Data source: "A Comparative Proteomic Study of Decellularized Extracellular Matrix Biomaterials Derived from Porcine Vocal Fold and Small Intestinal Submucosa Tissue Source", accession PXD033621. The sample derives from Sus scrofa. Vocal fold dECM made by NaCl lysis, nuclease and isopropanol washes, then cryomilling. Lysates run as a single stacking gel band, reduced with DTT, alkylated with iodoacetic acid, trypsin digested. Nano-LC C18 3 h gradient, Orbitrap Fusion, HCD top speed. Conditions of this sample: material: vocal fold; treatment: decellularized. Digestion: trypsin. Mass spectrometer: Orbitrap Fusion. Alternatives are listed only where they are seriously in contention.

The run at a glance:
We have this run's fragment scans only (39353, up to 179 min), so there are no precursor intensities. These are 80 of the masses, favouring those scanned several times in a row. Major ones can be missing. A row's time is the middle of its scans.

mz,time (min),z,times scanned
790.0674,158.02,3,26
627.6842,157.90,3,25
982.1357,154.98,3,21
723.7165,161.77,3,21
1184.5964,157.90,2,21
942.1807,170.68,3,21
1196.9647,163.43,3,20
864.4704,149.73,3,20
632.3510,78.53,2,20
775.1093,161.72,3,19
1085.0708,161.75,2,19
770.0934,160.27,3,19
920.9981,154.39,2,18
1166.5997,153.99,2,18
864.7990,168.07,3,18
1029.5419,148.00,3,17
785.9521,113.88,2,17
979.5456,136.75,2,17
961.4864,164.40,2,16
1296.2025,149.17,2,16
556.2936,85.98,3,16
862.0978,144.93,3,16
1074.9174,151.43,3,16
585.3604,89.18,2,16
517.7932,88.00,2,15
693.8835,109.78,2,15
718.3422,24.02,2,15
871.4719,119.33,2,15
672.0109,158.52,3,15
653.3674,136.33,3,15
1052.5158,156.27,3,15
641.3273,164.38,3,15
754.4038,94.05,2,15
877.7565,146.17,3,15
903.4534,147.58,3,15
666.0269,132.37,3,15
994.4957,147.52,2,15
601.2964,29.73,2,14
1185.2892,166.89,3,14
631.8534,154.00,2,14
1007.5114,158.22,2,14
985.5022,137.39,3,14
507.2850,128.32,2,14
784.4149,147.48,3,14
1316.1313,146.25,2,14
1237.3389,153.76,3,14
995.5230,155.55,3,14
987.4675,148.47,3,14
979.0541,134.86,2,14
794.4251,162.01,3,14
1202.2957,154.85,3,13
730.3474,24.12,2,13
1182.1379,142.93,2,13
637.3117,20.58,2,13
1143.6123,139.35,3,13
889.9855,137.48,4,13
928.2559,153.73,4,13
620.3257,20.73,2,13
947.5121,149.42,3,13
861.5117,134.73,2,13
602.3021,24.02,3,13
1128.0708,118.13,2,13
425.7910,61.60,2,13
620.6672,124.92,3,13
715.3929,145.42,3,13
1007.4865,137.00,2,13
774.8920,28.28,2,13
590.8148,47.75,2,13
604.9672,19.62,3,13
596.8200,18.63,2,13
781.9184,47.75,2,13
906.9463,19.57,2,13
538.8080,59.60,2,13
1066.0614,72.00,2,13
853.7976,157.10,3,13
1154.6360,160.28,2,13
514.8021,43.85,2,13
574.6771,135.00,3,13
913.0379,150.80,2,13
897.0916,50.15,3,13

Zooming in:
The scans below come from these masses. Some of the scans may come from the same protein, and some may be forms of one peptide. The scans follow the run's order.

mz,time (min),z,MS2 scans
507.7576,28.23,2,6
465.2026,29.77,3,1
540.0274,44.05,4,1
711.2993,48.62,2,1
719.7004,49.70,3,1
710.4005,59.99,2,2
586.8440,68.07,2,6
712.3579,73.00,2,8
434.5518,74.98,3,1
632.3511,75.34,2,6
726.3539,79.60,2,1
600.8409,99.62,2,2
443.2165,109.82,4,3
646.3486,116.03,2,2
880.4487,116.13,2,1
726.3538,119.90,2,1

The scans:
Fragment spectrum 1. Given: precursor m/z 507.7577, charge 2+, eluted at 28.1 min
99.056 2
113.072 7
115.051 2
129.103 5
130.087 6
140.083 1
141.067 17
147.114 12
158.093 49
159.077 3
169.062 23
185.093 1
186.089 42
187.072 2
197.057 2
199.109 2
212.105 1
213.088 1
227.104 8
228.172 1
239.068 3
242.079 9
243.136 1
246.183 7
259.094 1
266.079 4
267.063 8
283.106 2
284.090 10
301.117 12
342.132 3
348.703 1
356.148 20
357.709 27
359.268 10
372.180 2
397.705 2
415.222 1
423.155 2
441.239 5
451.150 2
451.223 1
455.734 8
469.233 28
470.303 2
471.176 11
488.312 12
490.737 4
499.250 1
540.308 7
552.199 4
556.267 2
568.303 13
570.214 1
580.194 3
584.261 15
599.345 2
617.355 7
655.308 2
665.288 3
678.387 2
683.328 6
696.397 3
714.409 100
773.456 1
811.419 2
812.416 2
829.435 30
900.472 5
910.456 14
Proposed peptide: NADPEELVK
Match probability: 0.99
Ion assignments:
129.103  y1-H2O+
130.087  y1-NH3+
147.114  y1+
158.093  a2+
159.077  int. AD-CO
169.062  b2-NH3+
185.093  int. DP-CO
186.089  b2+
187.072  int. AD
199.109  int. PE-CO
213.088  int. DP
227.104  int. PE
228.172  y2-H2O+
243.136  int. EL
246.183  y2+
259.094  int. EE
283.106  b3-H2O+
284.090  b3-NH3+
301.117  b3+
342.132  int. DPE
348.703  y6-H2O++
356.148  int. PEE
357.709  y6++
359.268  y3+
372.180  int. EEL
415.222  y7++
469.233  int. PEEL
470.303  y4-H2O+
471.176  int. DPEE
488.312  y4+
499.250  prec-NH3++
568.303  int. PEELV
599.345  y5-H2O+
617.355  y5+
696.397  y6-H2O+
714.409  y6+
811.419  y7-H2O+
812.416  y7-NH3+
829.435  y7+
900.472  y8+

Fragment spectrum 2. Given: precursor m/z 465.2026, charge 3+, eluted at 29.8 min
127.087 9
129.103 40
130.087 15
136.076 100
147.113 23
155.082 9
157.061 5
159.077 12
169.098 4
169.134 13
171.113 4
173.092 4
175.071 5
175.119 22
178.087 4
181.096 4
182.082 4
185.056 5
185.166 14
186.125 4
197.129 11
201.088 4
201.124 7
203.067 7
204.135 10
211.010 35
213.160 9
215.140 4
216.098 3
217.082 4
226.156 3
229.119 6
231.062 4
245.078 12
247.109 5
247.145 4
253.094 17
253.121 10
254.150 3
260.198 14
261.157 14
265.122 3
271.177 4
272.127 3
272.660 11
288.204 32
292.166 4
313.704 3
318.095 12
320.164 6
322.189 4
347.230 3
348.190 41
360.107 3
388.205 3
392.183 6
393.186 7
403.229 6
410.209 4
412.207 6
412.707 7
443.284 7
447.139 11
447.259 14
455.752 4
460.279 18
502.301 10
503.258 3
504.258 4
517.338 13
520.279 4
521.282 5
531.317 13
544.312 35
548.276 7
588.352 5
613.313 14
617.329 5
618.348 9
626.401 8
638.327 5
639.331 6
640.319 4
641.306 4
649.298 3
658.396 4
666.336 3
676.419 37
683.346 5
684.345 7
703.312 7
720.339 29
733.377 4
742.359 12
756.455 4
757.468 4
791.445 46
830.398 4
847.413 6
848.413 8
Proposed peptide: SDDEVDDSAAELK
Match probability: 0.90
Ion assignments:
129.103  y1-H2O+
130.087  y1-NH3+
147.113  y1+
175.071  a2+
185.056  b2-H2O+
203.067  b2+
260.198  y2+
318.095  b3+
447.139  b4+
460.279  y4+
531.317  y5+
618.348  y6+
733.377  y7+
830.398  y8-H2O+
848.413  y8+
Another precursor seems to contribute: YKVEYYPVSGGK (3+), giving y2+ 204.135, y3+ 261.157, b2+ 292.166, y4+ 348.190, y5+ 447.259, b4+ 520.279, y6+ 544.312, b5+ 683.346

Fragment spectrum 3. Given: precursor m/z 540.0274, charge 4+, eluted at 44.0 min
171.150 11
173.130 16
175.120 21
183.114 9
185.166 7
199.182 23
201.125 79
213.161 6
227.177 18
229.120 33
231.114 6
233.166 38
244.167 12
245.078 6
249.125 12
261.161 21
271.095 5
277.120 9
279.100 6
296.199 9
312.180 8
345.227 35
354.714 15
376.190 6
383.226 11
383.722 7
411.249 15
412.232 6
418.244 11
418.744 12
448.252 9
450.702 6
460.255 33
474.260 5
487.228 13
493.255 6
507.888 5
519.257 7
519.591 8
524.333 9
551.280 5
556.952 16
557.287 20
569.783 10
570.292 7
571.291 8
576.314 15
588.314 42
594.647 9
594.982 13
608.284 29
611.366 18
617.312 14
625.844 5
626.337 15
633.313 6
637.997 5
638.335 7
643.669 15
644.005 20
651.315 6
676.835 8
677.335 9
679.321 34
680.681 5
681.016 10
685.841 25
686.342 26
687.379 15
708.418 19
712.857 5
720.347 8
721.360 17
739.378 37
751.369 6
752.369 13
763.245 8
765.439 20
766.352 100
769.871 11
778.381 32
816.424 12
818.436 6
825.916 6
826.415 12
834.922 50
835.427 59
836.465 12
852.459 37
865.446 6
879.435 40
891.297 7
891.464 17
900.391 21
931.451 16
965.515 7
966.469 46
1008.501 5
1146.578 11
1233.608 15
Proposed peptide: VEFLLNAHSSKDEVQN(deam)AVR
Match probability: 0.98
Ion assignments:
175.120  y1+
201.125  a2+
229.120  b2+
345.227  y3+
376.190  b3+
460.255  y4+
519.257  y14+++
519.591  y14+++ isotope
556.952  y15+++
557.287  y15+++ isotope
571.291  y5-NH3+
588.314  y5+
594.647  y16+++
594.982  y16+++ isotope
617.312  y11++
643.669  y17+++
644.005  y17+++ isotope
676.835  y12-H2O++
677.335  y12-H2O++ isotope
685.841  y12++
686.342  y12++ isotope
687.379  y6+
721.360  y13++
769.871  y14-NH3++
778.381  y14++
816.424  y7+
825.916  y15-H2O++
826.415  y15-NH3++
834.922  y15++
835.427  y15++ isotope
891.464  y16++
931.451  y8+
1146.578  y10+
1233.608  y11+

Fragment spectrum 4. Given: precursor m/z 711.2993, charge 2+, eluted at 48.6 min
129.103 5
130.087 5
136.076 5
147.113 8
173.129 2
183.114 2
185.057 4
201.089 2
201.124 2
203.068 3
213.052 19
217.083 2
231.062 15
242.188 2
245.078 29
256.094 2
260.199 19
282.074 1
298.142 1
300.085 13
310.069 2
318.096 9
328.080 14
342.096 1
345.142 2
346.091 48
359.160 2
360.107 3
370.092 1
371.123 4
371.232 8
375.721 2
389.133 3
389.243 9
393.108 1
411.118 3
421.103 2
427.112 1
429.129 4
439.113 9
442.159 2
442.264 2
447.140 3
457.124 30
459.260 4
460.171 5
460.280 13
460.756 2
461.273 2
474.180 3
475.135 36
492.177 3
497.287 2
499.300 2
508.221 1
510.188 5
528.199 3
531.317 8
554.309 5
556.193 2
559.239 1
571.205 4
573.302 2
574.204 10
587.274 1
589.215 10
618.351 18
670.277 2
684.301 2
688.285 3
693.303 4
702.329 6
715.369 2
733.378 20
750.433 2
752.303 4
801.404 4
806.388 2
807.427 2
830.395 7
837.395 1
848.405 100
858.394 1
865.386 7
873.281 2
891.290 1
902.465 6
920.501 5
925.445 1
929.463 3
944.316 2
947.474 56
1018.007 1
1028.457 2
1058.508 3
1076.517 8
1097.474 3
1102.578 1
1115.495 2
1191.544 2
Relative to scan 2, the neutral mass is about 28.00 Da heavier. Shared peaks include scan 2's y1+, y2+, y4+, y5+, y6+, y7+ and y8+. Moved by the same mass: scan 2's b2+ to 231.062, b3+ to 346.091, b4+ to 475.135.
Proposed peptide: (fo)-SDDEVDDSAAELK
Match probability: 0.75
Lower-ranked matches: S(fo)DDEVDDSAAELK (0.15)
Ion assignments (top candidate):
129.103  y1-H2O+
130.087  y1-NH3+
147.113  y1+
201.089  int. AE
203.068  a2+
213.052  b2-H2O+
217.083  int. DE-CO
231.062  b2+
242.188  y2-H2O+
245.078  int. DE
260.199  y2+
318.096  a3+
328.080  b3-H2O+
342.096  int. DDE-H2O
345.142  int. DSAA
346.091  b3+
359.160  int. SAAE
360.107  int. DDE
371.232  y3-H2O+
389.133  int. DDSA
389.243  y3+
447.140  a4+
457.124  b4-H2O+
460.280  y4+
475.135  b4+
531.317  y5+
556.193  b5-H2O+
574.204  b5+
587.274  y11-H2O++
618.351  y6+
715.369  y7-H2O+
733.378  y7+
830.395  y8-H2O+
848.405  y8+
873.281  b8-H2O+
891.290  b8+
929.463  y9-H2O+
944.316  b9-H2O+
947.474  y9+
1058.508  y10-H2O+
1076.517  y10+
1191.544  y11+

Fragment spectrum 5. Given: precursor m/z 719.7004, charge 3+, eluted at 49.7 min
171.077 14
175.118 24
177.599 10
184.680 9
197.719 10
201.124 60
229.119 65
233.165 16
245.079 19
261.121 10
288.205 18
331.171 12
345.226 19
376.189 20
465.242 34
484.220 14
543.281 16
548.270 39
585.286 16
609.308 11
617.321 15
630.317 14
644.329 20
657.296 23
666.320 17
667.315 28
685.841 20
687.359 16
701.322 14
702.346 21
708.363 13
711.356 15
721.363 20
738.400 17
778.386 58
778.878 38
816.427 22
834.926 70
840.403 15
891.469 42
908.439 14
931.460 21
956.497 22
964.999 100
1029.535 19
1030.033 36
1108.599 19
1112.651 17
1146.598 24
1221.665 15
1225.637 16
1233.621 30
The same neutral mass as scan 3, in a different charge state, but 6 min later. The peaks in common include scan 3's y10+, y11+, y11++, y12++, y13++, y14++, y15++ and y16++.
Proposed peptide: VEFLLNAHSSKDEVQN(deam)AVR
Match probability: 0.90
Lower-ranked matches: VEFLLNAHSSKDEVQ(deam)NAVR (0.10)
Ion assignments (top candidate):
175.118  y1+
201.124  a2+
229.119  b2+
245.079  int. DE
345.226  y3+
376.189  b3+
617.321  y11++
685.841  y12++
721.363  y13++
778.386  y14++
816.427  y7+
834.926  y15++
891.469  y16++
931.460  y8+
956.497  y17-NH3++
964.999  y17++
1029.535  y18++
1030.033  y18++ isotope
1146.598  y10+
1233.621  y11+

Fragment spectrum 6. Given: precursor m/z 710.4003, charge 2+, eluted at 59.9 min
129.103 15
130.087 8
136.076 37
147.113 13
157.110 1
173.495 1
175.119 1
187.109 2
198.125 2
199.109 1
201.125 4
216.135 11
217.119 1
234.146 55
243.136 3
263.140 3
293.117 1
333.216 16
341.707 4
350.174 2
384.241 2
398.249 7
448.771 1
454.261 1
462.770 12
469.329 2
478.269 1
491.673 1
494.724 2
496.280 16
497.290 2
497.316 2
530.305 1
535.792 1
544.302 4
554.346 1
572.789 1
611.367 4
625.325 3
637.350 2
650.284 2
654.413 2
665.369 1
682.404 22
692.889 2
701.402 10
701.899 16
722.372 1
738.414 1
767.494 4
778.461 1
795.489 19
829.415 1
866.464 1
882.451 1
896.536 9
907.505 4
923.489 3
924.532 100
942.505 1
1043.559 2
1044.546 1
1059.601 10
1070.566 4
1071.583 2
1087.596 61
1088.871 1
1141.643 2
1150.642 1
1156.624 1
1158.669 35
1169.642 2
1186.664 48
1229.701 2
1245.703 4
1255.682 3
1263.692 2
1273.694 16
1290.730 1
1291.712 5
Proposed peptide: RINIGGALEYVSK
Match probability: 0.99
Ion assignments:
129.103  y1-H2O+
130.087  y1-NH3+
136.076  immonium Y
147.113  y1+
187.109  int. VS
216.135  y2-H2O+
217.119  y2-NH3+
234.146  y2+
243.136  int. LE
263.140  int. YV
293.117  int. EY
333.216  y3+
341.707  b7++
350.174  int. YVS
384.241  b3+
398.249  b8++
454.261  b9-NH3++
462.770  b9++
469.329  a4+
478.269  y4-H2O+
496.280  y4+
497.316  b4+
535.792  b10-NH3++
544.302  b10++
554.346  b5+
611.367  b6+
625.325  y5+
637.350  b12++
654.413  a7+
665.369  b7-NH3+
682.404  b7+
701.402  prec-H2O++
701.899  prec-NH3++
738.414  y6+
767.494  a8+
778.461  b8-NH3+
795.489  b8+
866.464  y8+
896.536  a9+
907.505  b9-NH3+
923.489  y9+
924.532  b9+
1059.601  a10+
1070.566  b10-NH3+
1087.596  b10+
1158.669  a11+
1169.642  b11-NH3+
1186.664  b11+
1245.703  y12-H2O+
1255.682  b12-H2O+
1263.692  y12+
1273.694  b12+

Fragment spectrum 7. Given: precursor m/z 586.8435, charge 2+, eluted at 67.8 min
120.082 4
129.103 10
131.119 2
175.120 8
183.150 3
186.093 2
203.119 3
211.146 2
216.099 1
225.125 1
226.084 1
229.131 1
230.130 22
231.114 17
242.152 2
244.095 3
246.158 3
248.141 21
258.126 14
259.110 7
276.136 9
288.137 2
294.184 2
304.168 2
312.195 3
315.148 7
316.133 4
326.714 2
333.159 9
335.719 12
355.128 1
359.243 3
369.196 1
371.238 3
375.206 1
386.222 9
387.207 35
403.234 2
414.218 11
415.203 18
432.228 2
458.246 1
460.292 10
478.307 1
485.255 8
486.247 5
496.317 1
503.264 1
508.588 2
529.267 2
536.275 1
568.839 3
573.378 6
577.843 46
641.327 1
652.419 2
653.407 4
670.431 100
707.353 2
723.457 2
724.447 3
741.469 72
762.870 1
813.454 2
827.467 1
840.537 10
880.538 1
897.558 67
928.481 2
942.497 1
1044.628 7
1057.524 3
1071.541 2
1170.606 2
Proposed peptide: QFGVAPLTIAR
Match probability: 0.99
Ion assignments:
120.082  immonium F
175.120  y1+
183.150  int. PL-CO
211.146  int. PL
229.131  y2-NH3+
246.158  y2+
248.141  a2+
258.126  b2-H2O+
259.110  b2-NH3+
276.136  b2+
294.184  int. PLT-H2O
304.168  int. FGV
312.195  int. PLT
315.148  b3-H2O+
316.133  b3-NH3+
326.714  y6-H2O++
333.159  b3+
335.719  y6++
359.243  y3+
371.238  y7++
375.206  int. FGVA
414.218  b4-H2O+
415.203  b4-NH3+
432.228  b4+
460.292  y4+
485.255  b5-H2O+
496.317  int. PLTIA
503.264  b5+
573.378  y5+
577.843  prec-H2O++
652.419  y6-H2O+
653.407  y6-NH3+
670.431  y6+
723.457  y7-H2O+
724.447  y7-NH3+
741.469  y7+
840.537  y8+
880.538  y9-NH3+
897.558  y9+
1044.628  y10+

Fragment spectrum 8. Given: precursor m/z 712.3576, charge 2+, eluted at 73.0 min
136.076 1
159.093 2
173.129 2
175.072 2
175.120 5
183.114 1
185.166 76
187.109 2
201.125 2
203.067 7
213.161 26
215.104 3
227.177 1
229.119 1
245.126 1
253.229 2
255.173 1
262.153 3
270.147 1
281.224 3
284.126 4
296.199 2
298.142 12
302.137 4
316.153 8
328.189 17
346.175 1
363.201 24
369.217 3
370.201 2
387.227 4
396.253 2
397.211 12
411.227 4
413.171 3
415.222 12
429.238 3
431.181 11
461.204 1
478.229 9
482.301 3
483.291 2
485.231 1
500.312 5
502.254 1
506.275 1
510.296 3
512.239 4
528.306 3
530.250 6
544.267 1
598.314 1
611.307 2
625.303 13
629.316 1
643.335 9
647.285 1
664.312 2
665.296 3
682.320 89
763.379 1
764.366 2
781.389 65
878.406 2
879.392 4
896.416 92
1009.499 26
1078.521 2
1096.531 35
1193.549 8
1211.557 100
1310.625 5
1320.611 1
Proposed peptide: LVDSLDVGFDTSR
Match probability: 0.99
Ion assignments:
173.129  int. SL-CO
175.072  int. DS-CO
175.120  y1+
183.114  int. SL-H2O
185.166  a2+
187.109  int. VD-CO
201.125  int. SL
203.067  int. DS
213.161  b2+
215.104  int. VD
229.119  int. LD
245.126  y2-NH3+
262.153  y2+
284.126  int. VDS-H2O
298.142  int. DSL-H2O
302.137  int. VDS
316.153  int. DSL
328.189  b3+
346.175  y3-NH3+
363.201  y3+
387.227  a4+
397.211  b4-H2O+
415.222  b4+
431.181  int. DSLD
461.204  y4-NH3+
478.229  y4+
500.312  a5+
510.296  b5-H2O+
528.306  b5+
625.303  y5+
643.335  b6+
664.312  y6-H2O+
665.296  y6-NH3+
682.320  y6+
763.379  y7-H2O+
764.366  y7-NH3+
781.389  y7+
878.406  y8-H2O+
879.392  y8-NH3+
896.416  y8+
1009.499  y9+
1078.521  y10-H2O+
1096.531  y10+
1193.549  y11-H2O+
1211.557  y11+
1310.625  y12+

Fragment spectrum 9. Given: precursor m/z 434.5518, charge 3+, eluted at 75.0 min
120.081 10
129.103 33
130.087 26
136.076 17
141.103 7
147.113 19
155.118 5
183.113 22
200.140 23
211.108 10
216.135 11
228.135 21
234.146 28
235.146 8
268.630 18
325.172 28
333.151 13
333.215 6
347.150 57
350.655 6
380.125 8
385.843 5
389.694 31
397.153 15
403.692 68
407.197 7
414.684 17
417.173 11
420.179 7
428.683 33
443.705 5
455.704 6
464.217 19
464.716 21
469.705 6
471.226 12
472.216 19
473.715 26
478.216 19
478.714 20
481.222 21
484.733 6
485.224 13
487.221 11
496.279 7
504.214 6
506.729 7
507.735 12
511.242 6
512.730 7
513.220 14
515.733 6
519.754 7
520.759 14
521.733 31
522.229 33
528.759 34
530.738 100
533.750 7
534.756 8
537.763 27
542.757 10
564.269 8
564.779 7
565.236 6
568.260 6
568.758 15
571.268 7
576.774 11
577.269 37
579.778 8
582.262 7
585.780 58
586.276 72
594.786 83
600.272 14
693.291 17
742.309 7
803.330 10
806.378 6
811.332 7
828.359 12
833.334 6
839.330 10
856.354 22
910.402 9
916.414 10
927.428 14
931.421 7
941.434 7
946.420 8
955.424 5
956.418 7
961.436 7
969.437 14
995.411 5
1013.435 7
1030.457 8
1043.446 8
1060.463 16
Relative to scan 6, this peptide measures about 118.15 Da lighter. The peaks in common include that scan's y1+, y2+, y3+ and y4+. Moved by the same mass: scan 6's b9+ to 806.378 (b8+ here), b10+ to 969.437 (b9+ here).
Proposed peptide: INIGGALEYVSK with a calcium ion in place of two protons (+37.947 Da) (unlocalised)
Match probability: 0.90
Ion assignments:
129.103  y1-H2O+
130.087  y1-NH3+
136.076  immonium Y
147.113  y1+
200.140  a2+
211.108  b2-NH3+
216.135  y2-H2O+
228.135  b2+
234.146  y2+
333.215  y3+
443.705  y8-H2O++
472.216  y9-H2O++
481.222  y9++
496.279  y4+
528.759  y10-H2O++
537.763  y10++
585.780  y11-H2O++
586.276  y11-NH3++
594.786  y11++
806.378  b8+
961.436  y9+
969.437  b9+

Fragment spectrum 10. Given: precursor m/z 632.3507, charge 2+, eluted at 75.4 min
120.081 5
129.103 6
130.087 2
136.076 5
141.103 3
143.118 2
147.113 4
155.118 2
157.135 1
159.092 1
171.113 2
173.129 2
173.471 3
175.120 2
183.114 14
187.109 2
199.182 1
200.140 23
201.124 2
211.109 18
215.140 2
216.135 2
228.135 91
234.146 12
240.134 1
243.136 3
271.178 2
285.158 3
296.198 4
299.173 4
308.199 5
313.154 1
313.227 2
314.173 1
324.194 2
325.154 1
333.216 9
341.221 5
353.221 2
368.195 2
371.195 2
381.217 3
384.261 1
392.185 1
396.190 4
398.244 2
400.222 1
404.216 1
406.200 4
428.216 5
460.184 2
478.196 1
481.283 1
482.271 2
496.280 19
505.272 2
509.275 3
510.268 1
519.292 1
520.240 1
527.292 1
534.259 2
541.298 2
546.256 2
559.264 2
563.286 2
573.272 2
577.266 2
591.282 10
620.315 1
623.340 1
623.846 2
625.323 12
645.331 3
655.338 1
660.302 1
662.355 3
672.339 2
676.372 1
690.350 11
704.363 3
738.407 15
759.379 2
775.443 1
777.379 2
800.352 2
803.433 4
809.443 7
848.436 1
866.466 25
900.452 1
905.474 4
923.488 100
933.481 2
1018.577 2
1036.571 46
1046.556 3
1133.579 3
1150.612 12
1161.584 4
Relative to scan 9, this peptide measures about 37.95 Da lighter. The peaks in common include scan 9's b2+, y1+, y2+, y3+ and y4+. Shifted by that mass: that scan's y9+ to 923.488.
Proposed peptide: INIGGALEYVSK
Match probability: 0.99
Ion assignments:
129.103  y1-H2O+
130.087  y1-NH3+
136.076  immonium Y
143.118  int. IG-CO
147.113  y1+
171.113  int. IG
187.109  int. VS
200.140  a2+
211.109  b2-NH3+
215.140  int. LE-CO
216.135  y2-H2O+
228.135  b2+
234.146  y2+
243.136  int. LE
285.158  int. NIG
299.173  int. IGGA
313.227  a3+
314.173  int. ALE
324.194  b3-NH3+
333.216  y3+
341.221  b3+
371.195  int. GALE
381.217  b4-NH3+
392.185  int. EYV
398.244  b4+
406.200  int. LEY
496.280  y4+
505.272  int. LEYV
509.275  b6-NH3+
623.846  prec-NH3++
625.323  y5+
738.407  y6+
809.443  y7+
866.466  y8+
905.474  y9-H2O+
923.488  y9+
1036.571  y10+
1133.579  y11-NH3+
1150.612  y11+

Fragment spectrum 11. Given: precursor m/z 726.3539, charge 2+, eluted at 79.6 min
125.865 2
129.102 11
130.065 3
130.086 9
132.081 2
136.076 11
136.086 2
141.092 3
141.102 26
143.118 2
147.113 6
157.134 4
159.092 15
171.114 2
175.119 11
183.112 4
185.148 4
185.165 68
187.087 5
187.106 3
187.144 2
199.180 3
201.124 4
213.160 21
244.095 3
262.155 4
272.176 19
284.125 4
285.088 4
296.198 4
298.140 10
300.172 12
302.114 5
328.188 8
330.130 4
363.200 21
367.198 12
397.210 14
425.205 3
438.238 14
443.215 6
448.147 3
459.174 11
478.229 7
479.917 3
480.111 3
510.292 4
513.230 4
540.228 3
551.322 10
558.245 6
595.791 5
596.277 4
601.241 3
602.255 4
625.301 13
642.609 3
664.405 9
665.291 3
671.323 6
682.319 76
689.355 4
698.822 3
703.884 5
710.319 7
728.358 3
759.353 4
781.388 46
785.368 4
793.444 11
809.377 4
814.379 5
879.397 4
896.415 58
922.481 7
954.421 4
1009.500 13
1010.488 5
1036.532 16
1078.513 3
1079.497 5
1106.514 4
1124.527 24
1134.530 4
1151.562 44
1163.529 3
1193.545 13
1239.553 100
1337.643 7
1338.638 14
Compared with scan 8, this peptide measures about 27.99 Da heavier. Recurring here: that scan's y2+, y3+, y4+, y5+, y6+, y7+, y8+ and y9+. Moved by the same mass: that scan's b4+ to 443.215, b6+ to 671.323, y10+ to 1124.527, y11+ to 1239.553.
Proposed peptide: LVDS(fo)LDVGFDTSR
Match probability: 0.90
Ion assignments:
175.119  y1+
185.165  a2+
213.160  b2+
262.155  y2+
328.188  b3+
330.130  int. VDS(fo)
363.200  y3+
425.205  b4-H2O+
443.215  b4+
459.174  int. DS(fo)LD
478.229  y4+
625.301  y5+
665.291  y6-NH3+
671.323  b6+
682.319  y6+
781.388  y7+
896.415  y8+
1009.500  y9+
1106.514  y10-H2O+
1124.527  y10+
1239.553  y11+

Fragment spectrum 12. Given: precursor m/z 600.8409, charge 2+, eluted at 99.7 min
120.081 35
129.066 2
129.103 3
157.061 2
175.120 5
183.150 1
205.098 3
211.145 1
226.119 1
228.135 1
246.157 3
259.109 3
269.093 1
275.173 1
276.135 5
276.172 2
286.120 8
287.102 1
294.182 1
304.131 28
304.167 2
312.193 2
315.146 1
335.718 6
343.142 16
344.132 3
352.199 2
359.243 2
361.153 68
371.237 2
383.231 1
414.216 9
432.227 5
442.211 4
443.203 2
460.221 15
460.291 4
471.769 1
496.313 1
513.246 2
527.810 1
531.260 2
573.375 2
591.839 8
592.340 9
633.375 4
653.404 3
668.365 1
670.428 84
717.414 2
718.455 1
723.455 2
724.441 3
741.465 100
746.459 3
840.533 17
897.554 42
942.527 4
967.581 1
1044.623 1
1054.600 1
Relative to scan 7, the neutral mass is about 27.99 Da heavier. The peaks in common include that scan's y5+, y6+, y6++, y7+, y7++, y8+, y9+ and y10+. Shifted by that mass: scan 7's b2+ to 304.131, b3+ to 361.153, b4+ to 460.221, b5+ to 531.260.
Proposed peptide: (fo)-QFGVAPLTIAR
Match probability: 0.85
Lower-ranked matches: something else (0.15)
Ion assignments:
120.081  immonium F
129.066  a1+
157.061  b1+
175.120  y1+
183.150  int. PL-CO
205.098  int. FG
211.145  int. PL
228.135  int. GVA
246.157  y2+
276.135  a2+
286.120  b2-H2O+
287.102  b2-NH3+
294.182  int. PLT-H2O
304.131  b2+
304.167  int. FGV
312.193  int. PLT
335.718  y6++
343.142  b3-H2O+
359.243  y3+
361.153  b3+
371.237  y7++
383.231  int. APLT
432.227  a4+
442.211  b4-H2O+
460.221  b4+
460.291  y4+
496.313  int. PLTIA
513.246  b5-H2O+
531.260  b5+
573.375  y5+
591.839  prec-H2O++
592.340  prec-H2O++ isotope
653.404  y6-NH3+
670.428  y6+
723.455  y7-H2O+
724.441  y7-NH3+
741.465  y7+
840.533  y8+
897.554  y9+
1044.623  y10+

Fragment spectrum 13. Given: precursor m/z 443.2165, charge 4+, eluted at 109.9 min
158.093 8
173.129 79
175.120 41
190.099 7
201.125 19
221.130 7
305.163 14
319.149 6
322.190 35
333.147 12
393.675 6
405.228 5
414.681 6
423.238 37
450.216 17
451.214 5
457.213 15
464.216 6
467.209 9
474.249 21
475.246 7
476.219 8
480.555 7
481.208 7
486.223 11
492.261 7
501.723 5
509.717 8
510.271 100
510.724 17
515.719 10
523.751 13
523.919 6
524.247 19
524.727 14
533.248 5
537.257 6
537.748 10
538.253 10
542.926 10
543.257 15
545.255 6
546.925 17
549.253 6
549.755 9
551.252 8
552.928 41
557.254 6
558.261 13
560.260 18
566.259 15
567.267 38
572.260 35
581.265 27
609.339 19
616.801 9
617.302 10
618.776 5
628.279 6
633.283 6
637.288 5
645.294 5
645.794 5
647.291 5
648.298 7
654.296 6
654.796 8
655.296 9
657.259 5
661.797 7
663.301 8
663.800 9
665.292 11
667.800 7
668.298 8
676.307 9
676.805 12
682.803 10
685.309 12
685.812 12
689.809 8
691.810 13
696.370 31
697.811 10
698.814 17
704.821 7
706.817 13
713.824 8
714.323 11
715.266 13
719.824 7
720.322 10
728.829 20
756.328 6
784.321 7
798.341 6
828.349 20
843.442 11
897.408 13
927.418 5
Proposed peptide: ISLSPEYVFSVSTFR plus a calcium ion in place of two protons (+37.947 Da), site not determined
Match probability: 0.90
Ion assignments:
158.093  y1-NH3+
173.129  a2+
175.120  y1+
201.125  b2+
305.163  y2-NH3+
322.190  y2+
405.228  y3-H2O+
423.238  y3+
492.261  y4-H2O+
510.271  y4+
609.339  y5+
628.279  y10-NH3++
637.288  a6+
665.292  b6+
676.307  y11-H2O++
676.805  y11-NH3++
685.309  y11++
685.812  y11++ isotope
696.370  y6+
719.824  y12-H2O++
720.322  y12-NH3++
728.829  y12++
828.349  b7+
843.442  y7+
927.418  b8+

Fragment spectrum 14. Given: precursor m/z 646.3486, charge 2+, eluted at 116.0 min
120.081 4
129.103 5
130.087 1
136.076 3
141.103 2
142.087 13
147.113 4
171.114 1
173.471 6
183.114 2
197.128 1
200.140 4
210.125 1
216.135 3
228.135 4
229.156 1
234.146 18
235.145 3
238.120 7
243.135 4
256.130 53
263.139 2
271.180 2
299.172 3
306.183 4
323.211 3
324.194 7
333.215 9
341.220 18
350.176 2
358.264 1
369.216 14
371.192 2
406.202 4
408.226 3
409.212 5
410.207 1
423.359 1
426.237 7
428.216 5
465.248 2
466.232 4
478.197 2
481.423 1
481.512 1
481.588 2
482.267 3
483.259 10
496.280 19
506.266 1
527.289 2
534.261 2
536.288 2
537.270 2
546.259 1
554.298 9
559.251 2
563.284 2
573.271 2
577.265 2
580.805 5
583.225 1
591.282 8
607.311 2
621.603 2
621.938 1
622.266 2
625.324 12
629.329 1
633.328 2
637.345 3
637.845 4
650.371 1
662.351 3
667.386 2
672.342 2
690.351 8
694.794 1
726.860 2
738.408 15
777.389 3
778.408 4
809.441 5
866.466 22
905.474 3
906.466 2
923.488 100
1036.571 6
Against scan 10, this peptide measures about 28.00 Da heavier. The peaks in common include scan 10's y3+, y4+, y5+, y6+, y7+, y8+, y9+ and y10+. Shifted by that mass: that scan's b2+ to 256.130, b3+ to 369.216, b4+ to 426.237.
Proposed peptide: (fo)-INIGGALEYVSK
Match probability: 0.80
Lower-ranked matches: something else (0.20)
Ion assignments:
129.103  y1-H2O+
130.087  y1-NH3+
136.076  immonium Y
142.087  b1+
147.113  y1+
171.114  int. IG
216.135  y2-H2O+
228.135  a2+
234.146  y2+
235.145  int. YV-CO
238.120  b2-H2O+
243.135  int. LE
256.130  b2+
263.139  int. YV
299.172  int. IGGA
333.215  y3+
341.220  a3+
350.176  int. YVS
369.216  b3+
371.192  int. GALE
406.202  int. LEY
408.226  b4-H2O+
409.212  b4-NH3+
426.237  b4+
465.248  b5-H2O+
466.232  b5-NH3+
483.259  b5+
496.280  y4+
536.288  b6-H2O+
537.270  b6-NH3+
554.298  b6+
607.311  y5-H2O+
625.324  y5+
637.345  prec-H2O++
637.845  prec-NH3++
667.386  b7+
738.408  y6+
778.408  b8-H2O+
809.441  y7+
866.466  y8+
905.474  y9-H2O+
906.466  y9-NH3+
923.488  y9+
1036.571  y10+

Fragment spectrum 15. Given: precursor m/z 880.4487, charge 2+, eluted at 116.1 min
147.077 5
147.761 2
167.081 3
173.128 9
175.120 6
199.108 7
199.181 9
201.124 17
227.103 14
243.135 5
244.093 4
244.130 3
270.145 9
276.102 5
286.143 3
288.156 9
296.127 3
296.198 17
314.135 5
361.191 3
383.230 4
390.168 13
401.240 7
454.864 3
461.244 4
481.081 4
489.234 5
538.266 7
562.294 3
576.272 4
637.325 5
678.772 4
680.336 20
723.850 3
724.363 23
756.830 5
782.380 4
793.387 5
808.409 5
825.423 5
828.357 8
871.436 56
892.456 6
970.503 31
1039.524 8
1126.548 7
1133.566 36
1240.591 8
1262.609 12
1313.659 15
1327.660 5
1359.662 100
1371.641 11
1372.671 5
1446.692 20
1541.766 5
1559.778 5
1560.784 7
Relative to scan 13, the neutral mass is about 9.95 Da lighter. Shared peaks include that scan's b2+ and y1+. Shifted by that mass, divided by the ion's charge: that scan's y11++ to 680.336, y12++ to 723.850.
Proposed peptide: ISLSPEYVFSVS(fo)TFR
Match probability: 0.65
Lower-ranked matches: ISLSPEYVFSVST(fo)FR (0.25)
Ion assignments (top candidate):
173.128  a2+
175.120  y1+
199.108  int. PE-CO
201.124  b2+
227.103  int. PE
270.145  int. SLS-H2O
288.156  int. SLS
296.127  int. SPE-H2O
296.198  b3-H2O+
314.135  int. SPE
383.230  b4-H2O+
390.168  int. PEY
401.240  b4+
489.234  int. PEYV
538.266  y4+
637.325  y5+
680.336  y11++
723.850  y12++
724.363  y6+
871.436  y7+
970.503  y8+
1133.566  y9+
1262.609  y10+
1359.662  y11+
1446.692  y12+
1541.766  y13-H2O+
1559.778  y13+
1560.784  y13+ isotope

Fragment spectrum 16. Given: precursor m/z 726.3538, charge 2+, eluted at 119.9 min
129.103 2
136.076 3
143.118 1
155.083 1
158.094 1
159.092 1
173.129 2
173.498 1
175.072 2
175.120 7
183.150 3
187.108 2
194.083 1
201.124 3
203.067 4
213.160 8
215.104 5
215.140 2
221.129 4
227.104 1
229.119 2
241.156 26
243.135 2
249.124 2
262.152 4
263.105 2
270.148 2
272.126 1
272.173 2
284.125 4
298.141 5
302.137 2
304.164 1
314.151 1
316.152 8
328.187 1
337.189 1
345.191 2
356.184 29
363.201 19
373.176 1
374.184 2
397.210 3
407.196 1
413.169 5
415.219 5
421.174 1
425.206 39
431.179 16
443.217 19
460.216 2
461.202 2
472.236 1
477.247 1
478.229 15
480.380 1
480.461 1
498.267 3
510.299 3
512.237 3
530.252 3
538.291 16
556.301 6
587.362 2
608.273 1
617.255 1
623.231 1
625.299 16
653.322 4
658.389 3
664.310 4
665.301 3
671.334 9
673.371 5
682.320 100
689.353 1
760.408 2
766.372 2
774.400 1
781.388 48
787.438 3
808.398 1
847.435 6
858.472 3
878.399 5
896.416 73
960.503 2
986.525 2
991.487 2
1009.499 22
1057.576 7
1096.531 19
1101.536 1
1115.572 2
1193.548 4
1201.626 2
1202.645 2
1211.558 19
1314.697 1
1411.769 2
Same precursor as scan 11, but 40 min later. A modification may sit on another residue here, which would move the fragments between the two sites. Shared peaks include that scan's y2+, y3+, y4+, y5+, y6+, y7+, y8+ and y9+.
Proposed peptide: (fo)-LVDSLDVGFDTSR
Match probability: 0.90
Ion assignments:
158.094  y1-NH3+
173.129  int. SL-CO
175.072  int. DS-CO
175.120  y1+
187.108  int. VD-CO
201.124  int. SL
203.067  int. DS
213.160  a2+
215.104  int. VD
229.119  int. LD
241.156  b2+
262.152  y2+
263.105  int. FD
272.126  int. DVG
284.125  int. VDS-H2O
298.141  int. DSL-H2O
302.137  int. VDS
316.152  int. DSL
328.187  a3+
345.191  y3-H2O+
356.184  b3+
363.201  y3+
415.219  a4+
421.174  int. GFDT
425.206  b4-H2O+
431.179  int. DSLD
443.217  b4+
460.216  y4-H2O+
461.202  y4-NH3+
478.229  y4+
538.291  b5-H2O+
556.301  b5+
608.273  y5-NH3+
625.299  y5+
653.322  b6-H2O+
664.310  y6-H2O+
671.334  b6+
682.320  y6+
781.388  y7+
878.399  y8-H2O+
896.416  y8+
991.487  y9-H2O+
1009.499  y9+
1096.531  y10+
1193.548  y11-H2O+
1211.558  y11+

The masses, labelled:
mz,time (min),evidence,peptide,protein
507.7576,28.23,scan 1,NADPEELVK,COL6A3
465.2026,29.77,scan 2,SDDEVDDSAAELK,COL6A3
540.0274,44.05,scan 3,VEFLLNAHSSKDEVQN(deam)AVR,COL6A3
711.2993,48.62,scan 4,(fo)-SDDEVDDSAAELK (site uncertain),COL6A3
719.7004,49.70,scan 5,VEFLLNAHSSKDEVQN(deam)AVR (site uncertain),COL6A3
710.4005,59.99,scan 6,RINIGGALEYVSK,COL6A3
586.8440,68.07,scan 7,QFGVAPLTIAR,COL6A3
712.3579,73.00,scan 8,LVDSLDVGFDTSR,COL6A3
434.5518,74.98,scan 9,"INIGGALEYVSK plus a calcium ion in place of two protons (+37.947 Da), site not determined",COL6A3
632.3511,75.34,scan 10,INIGGALEYVSK,COL6A3
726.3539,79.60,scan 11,LVDS(fo)LDVGFDTSR,COL6A3
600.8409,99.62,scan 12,(fo)-QFGVAPLTIAR,COL6A3
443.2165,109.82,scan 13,ISLSPEYVFSVSTFR with a calcium ion in place of two protons (+37.947 Da); the site is not settled,COL6A3
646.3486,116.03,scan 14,(fo)-INIGGALEYVSK (uncertain),"COL6A3, if the peptide is right"
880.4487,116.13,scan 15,ISLSPEYVFSVS(fo)TFR (site uncertain),COL6A3
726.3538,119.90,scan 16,(fo)-LVDSLDVGFDTSR,COL6A3

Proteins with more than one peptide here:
- Scans 1, 2, 3, 4, 5, 6, 7, 8, 9, 10, 11, 12, 13, 15 and 16: 8 peptides of Collagen alpha-3(VI) chain (COL6A3, A0A8D1N6W3). These scans cover residues 1051-1063, 1075-1093, 1102-1114 and 1141-1188 of its 2917 residues. Scan 14 may belong here too.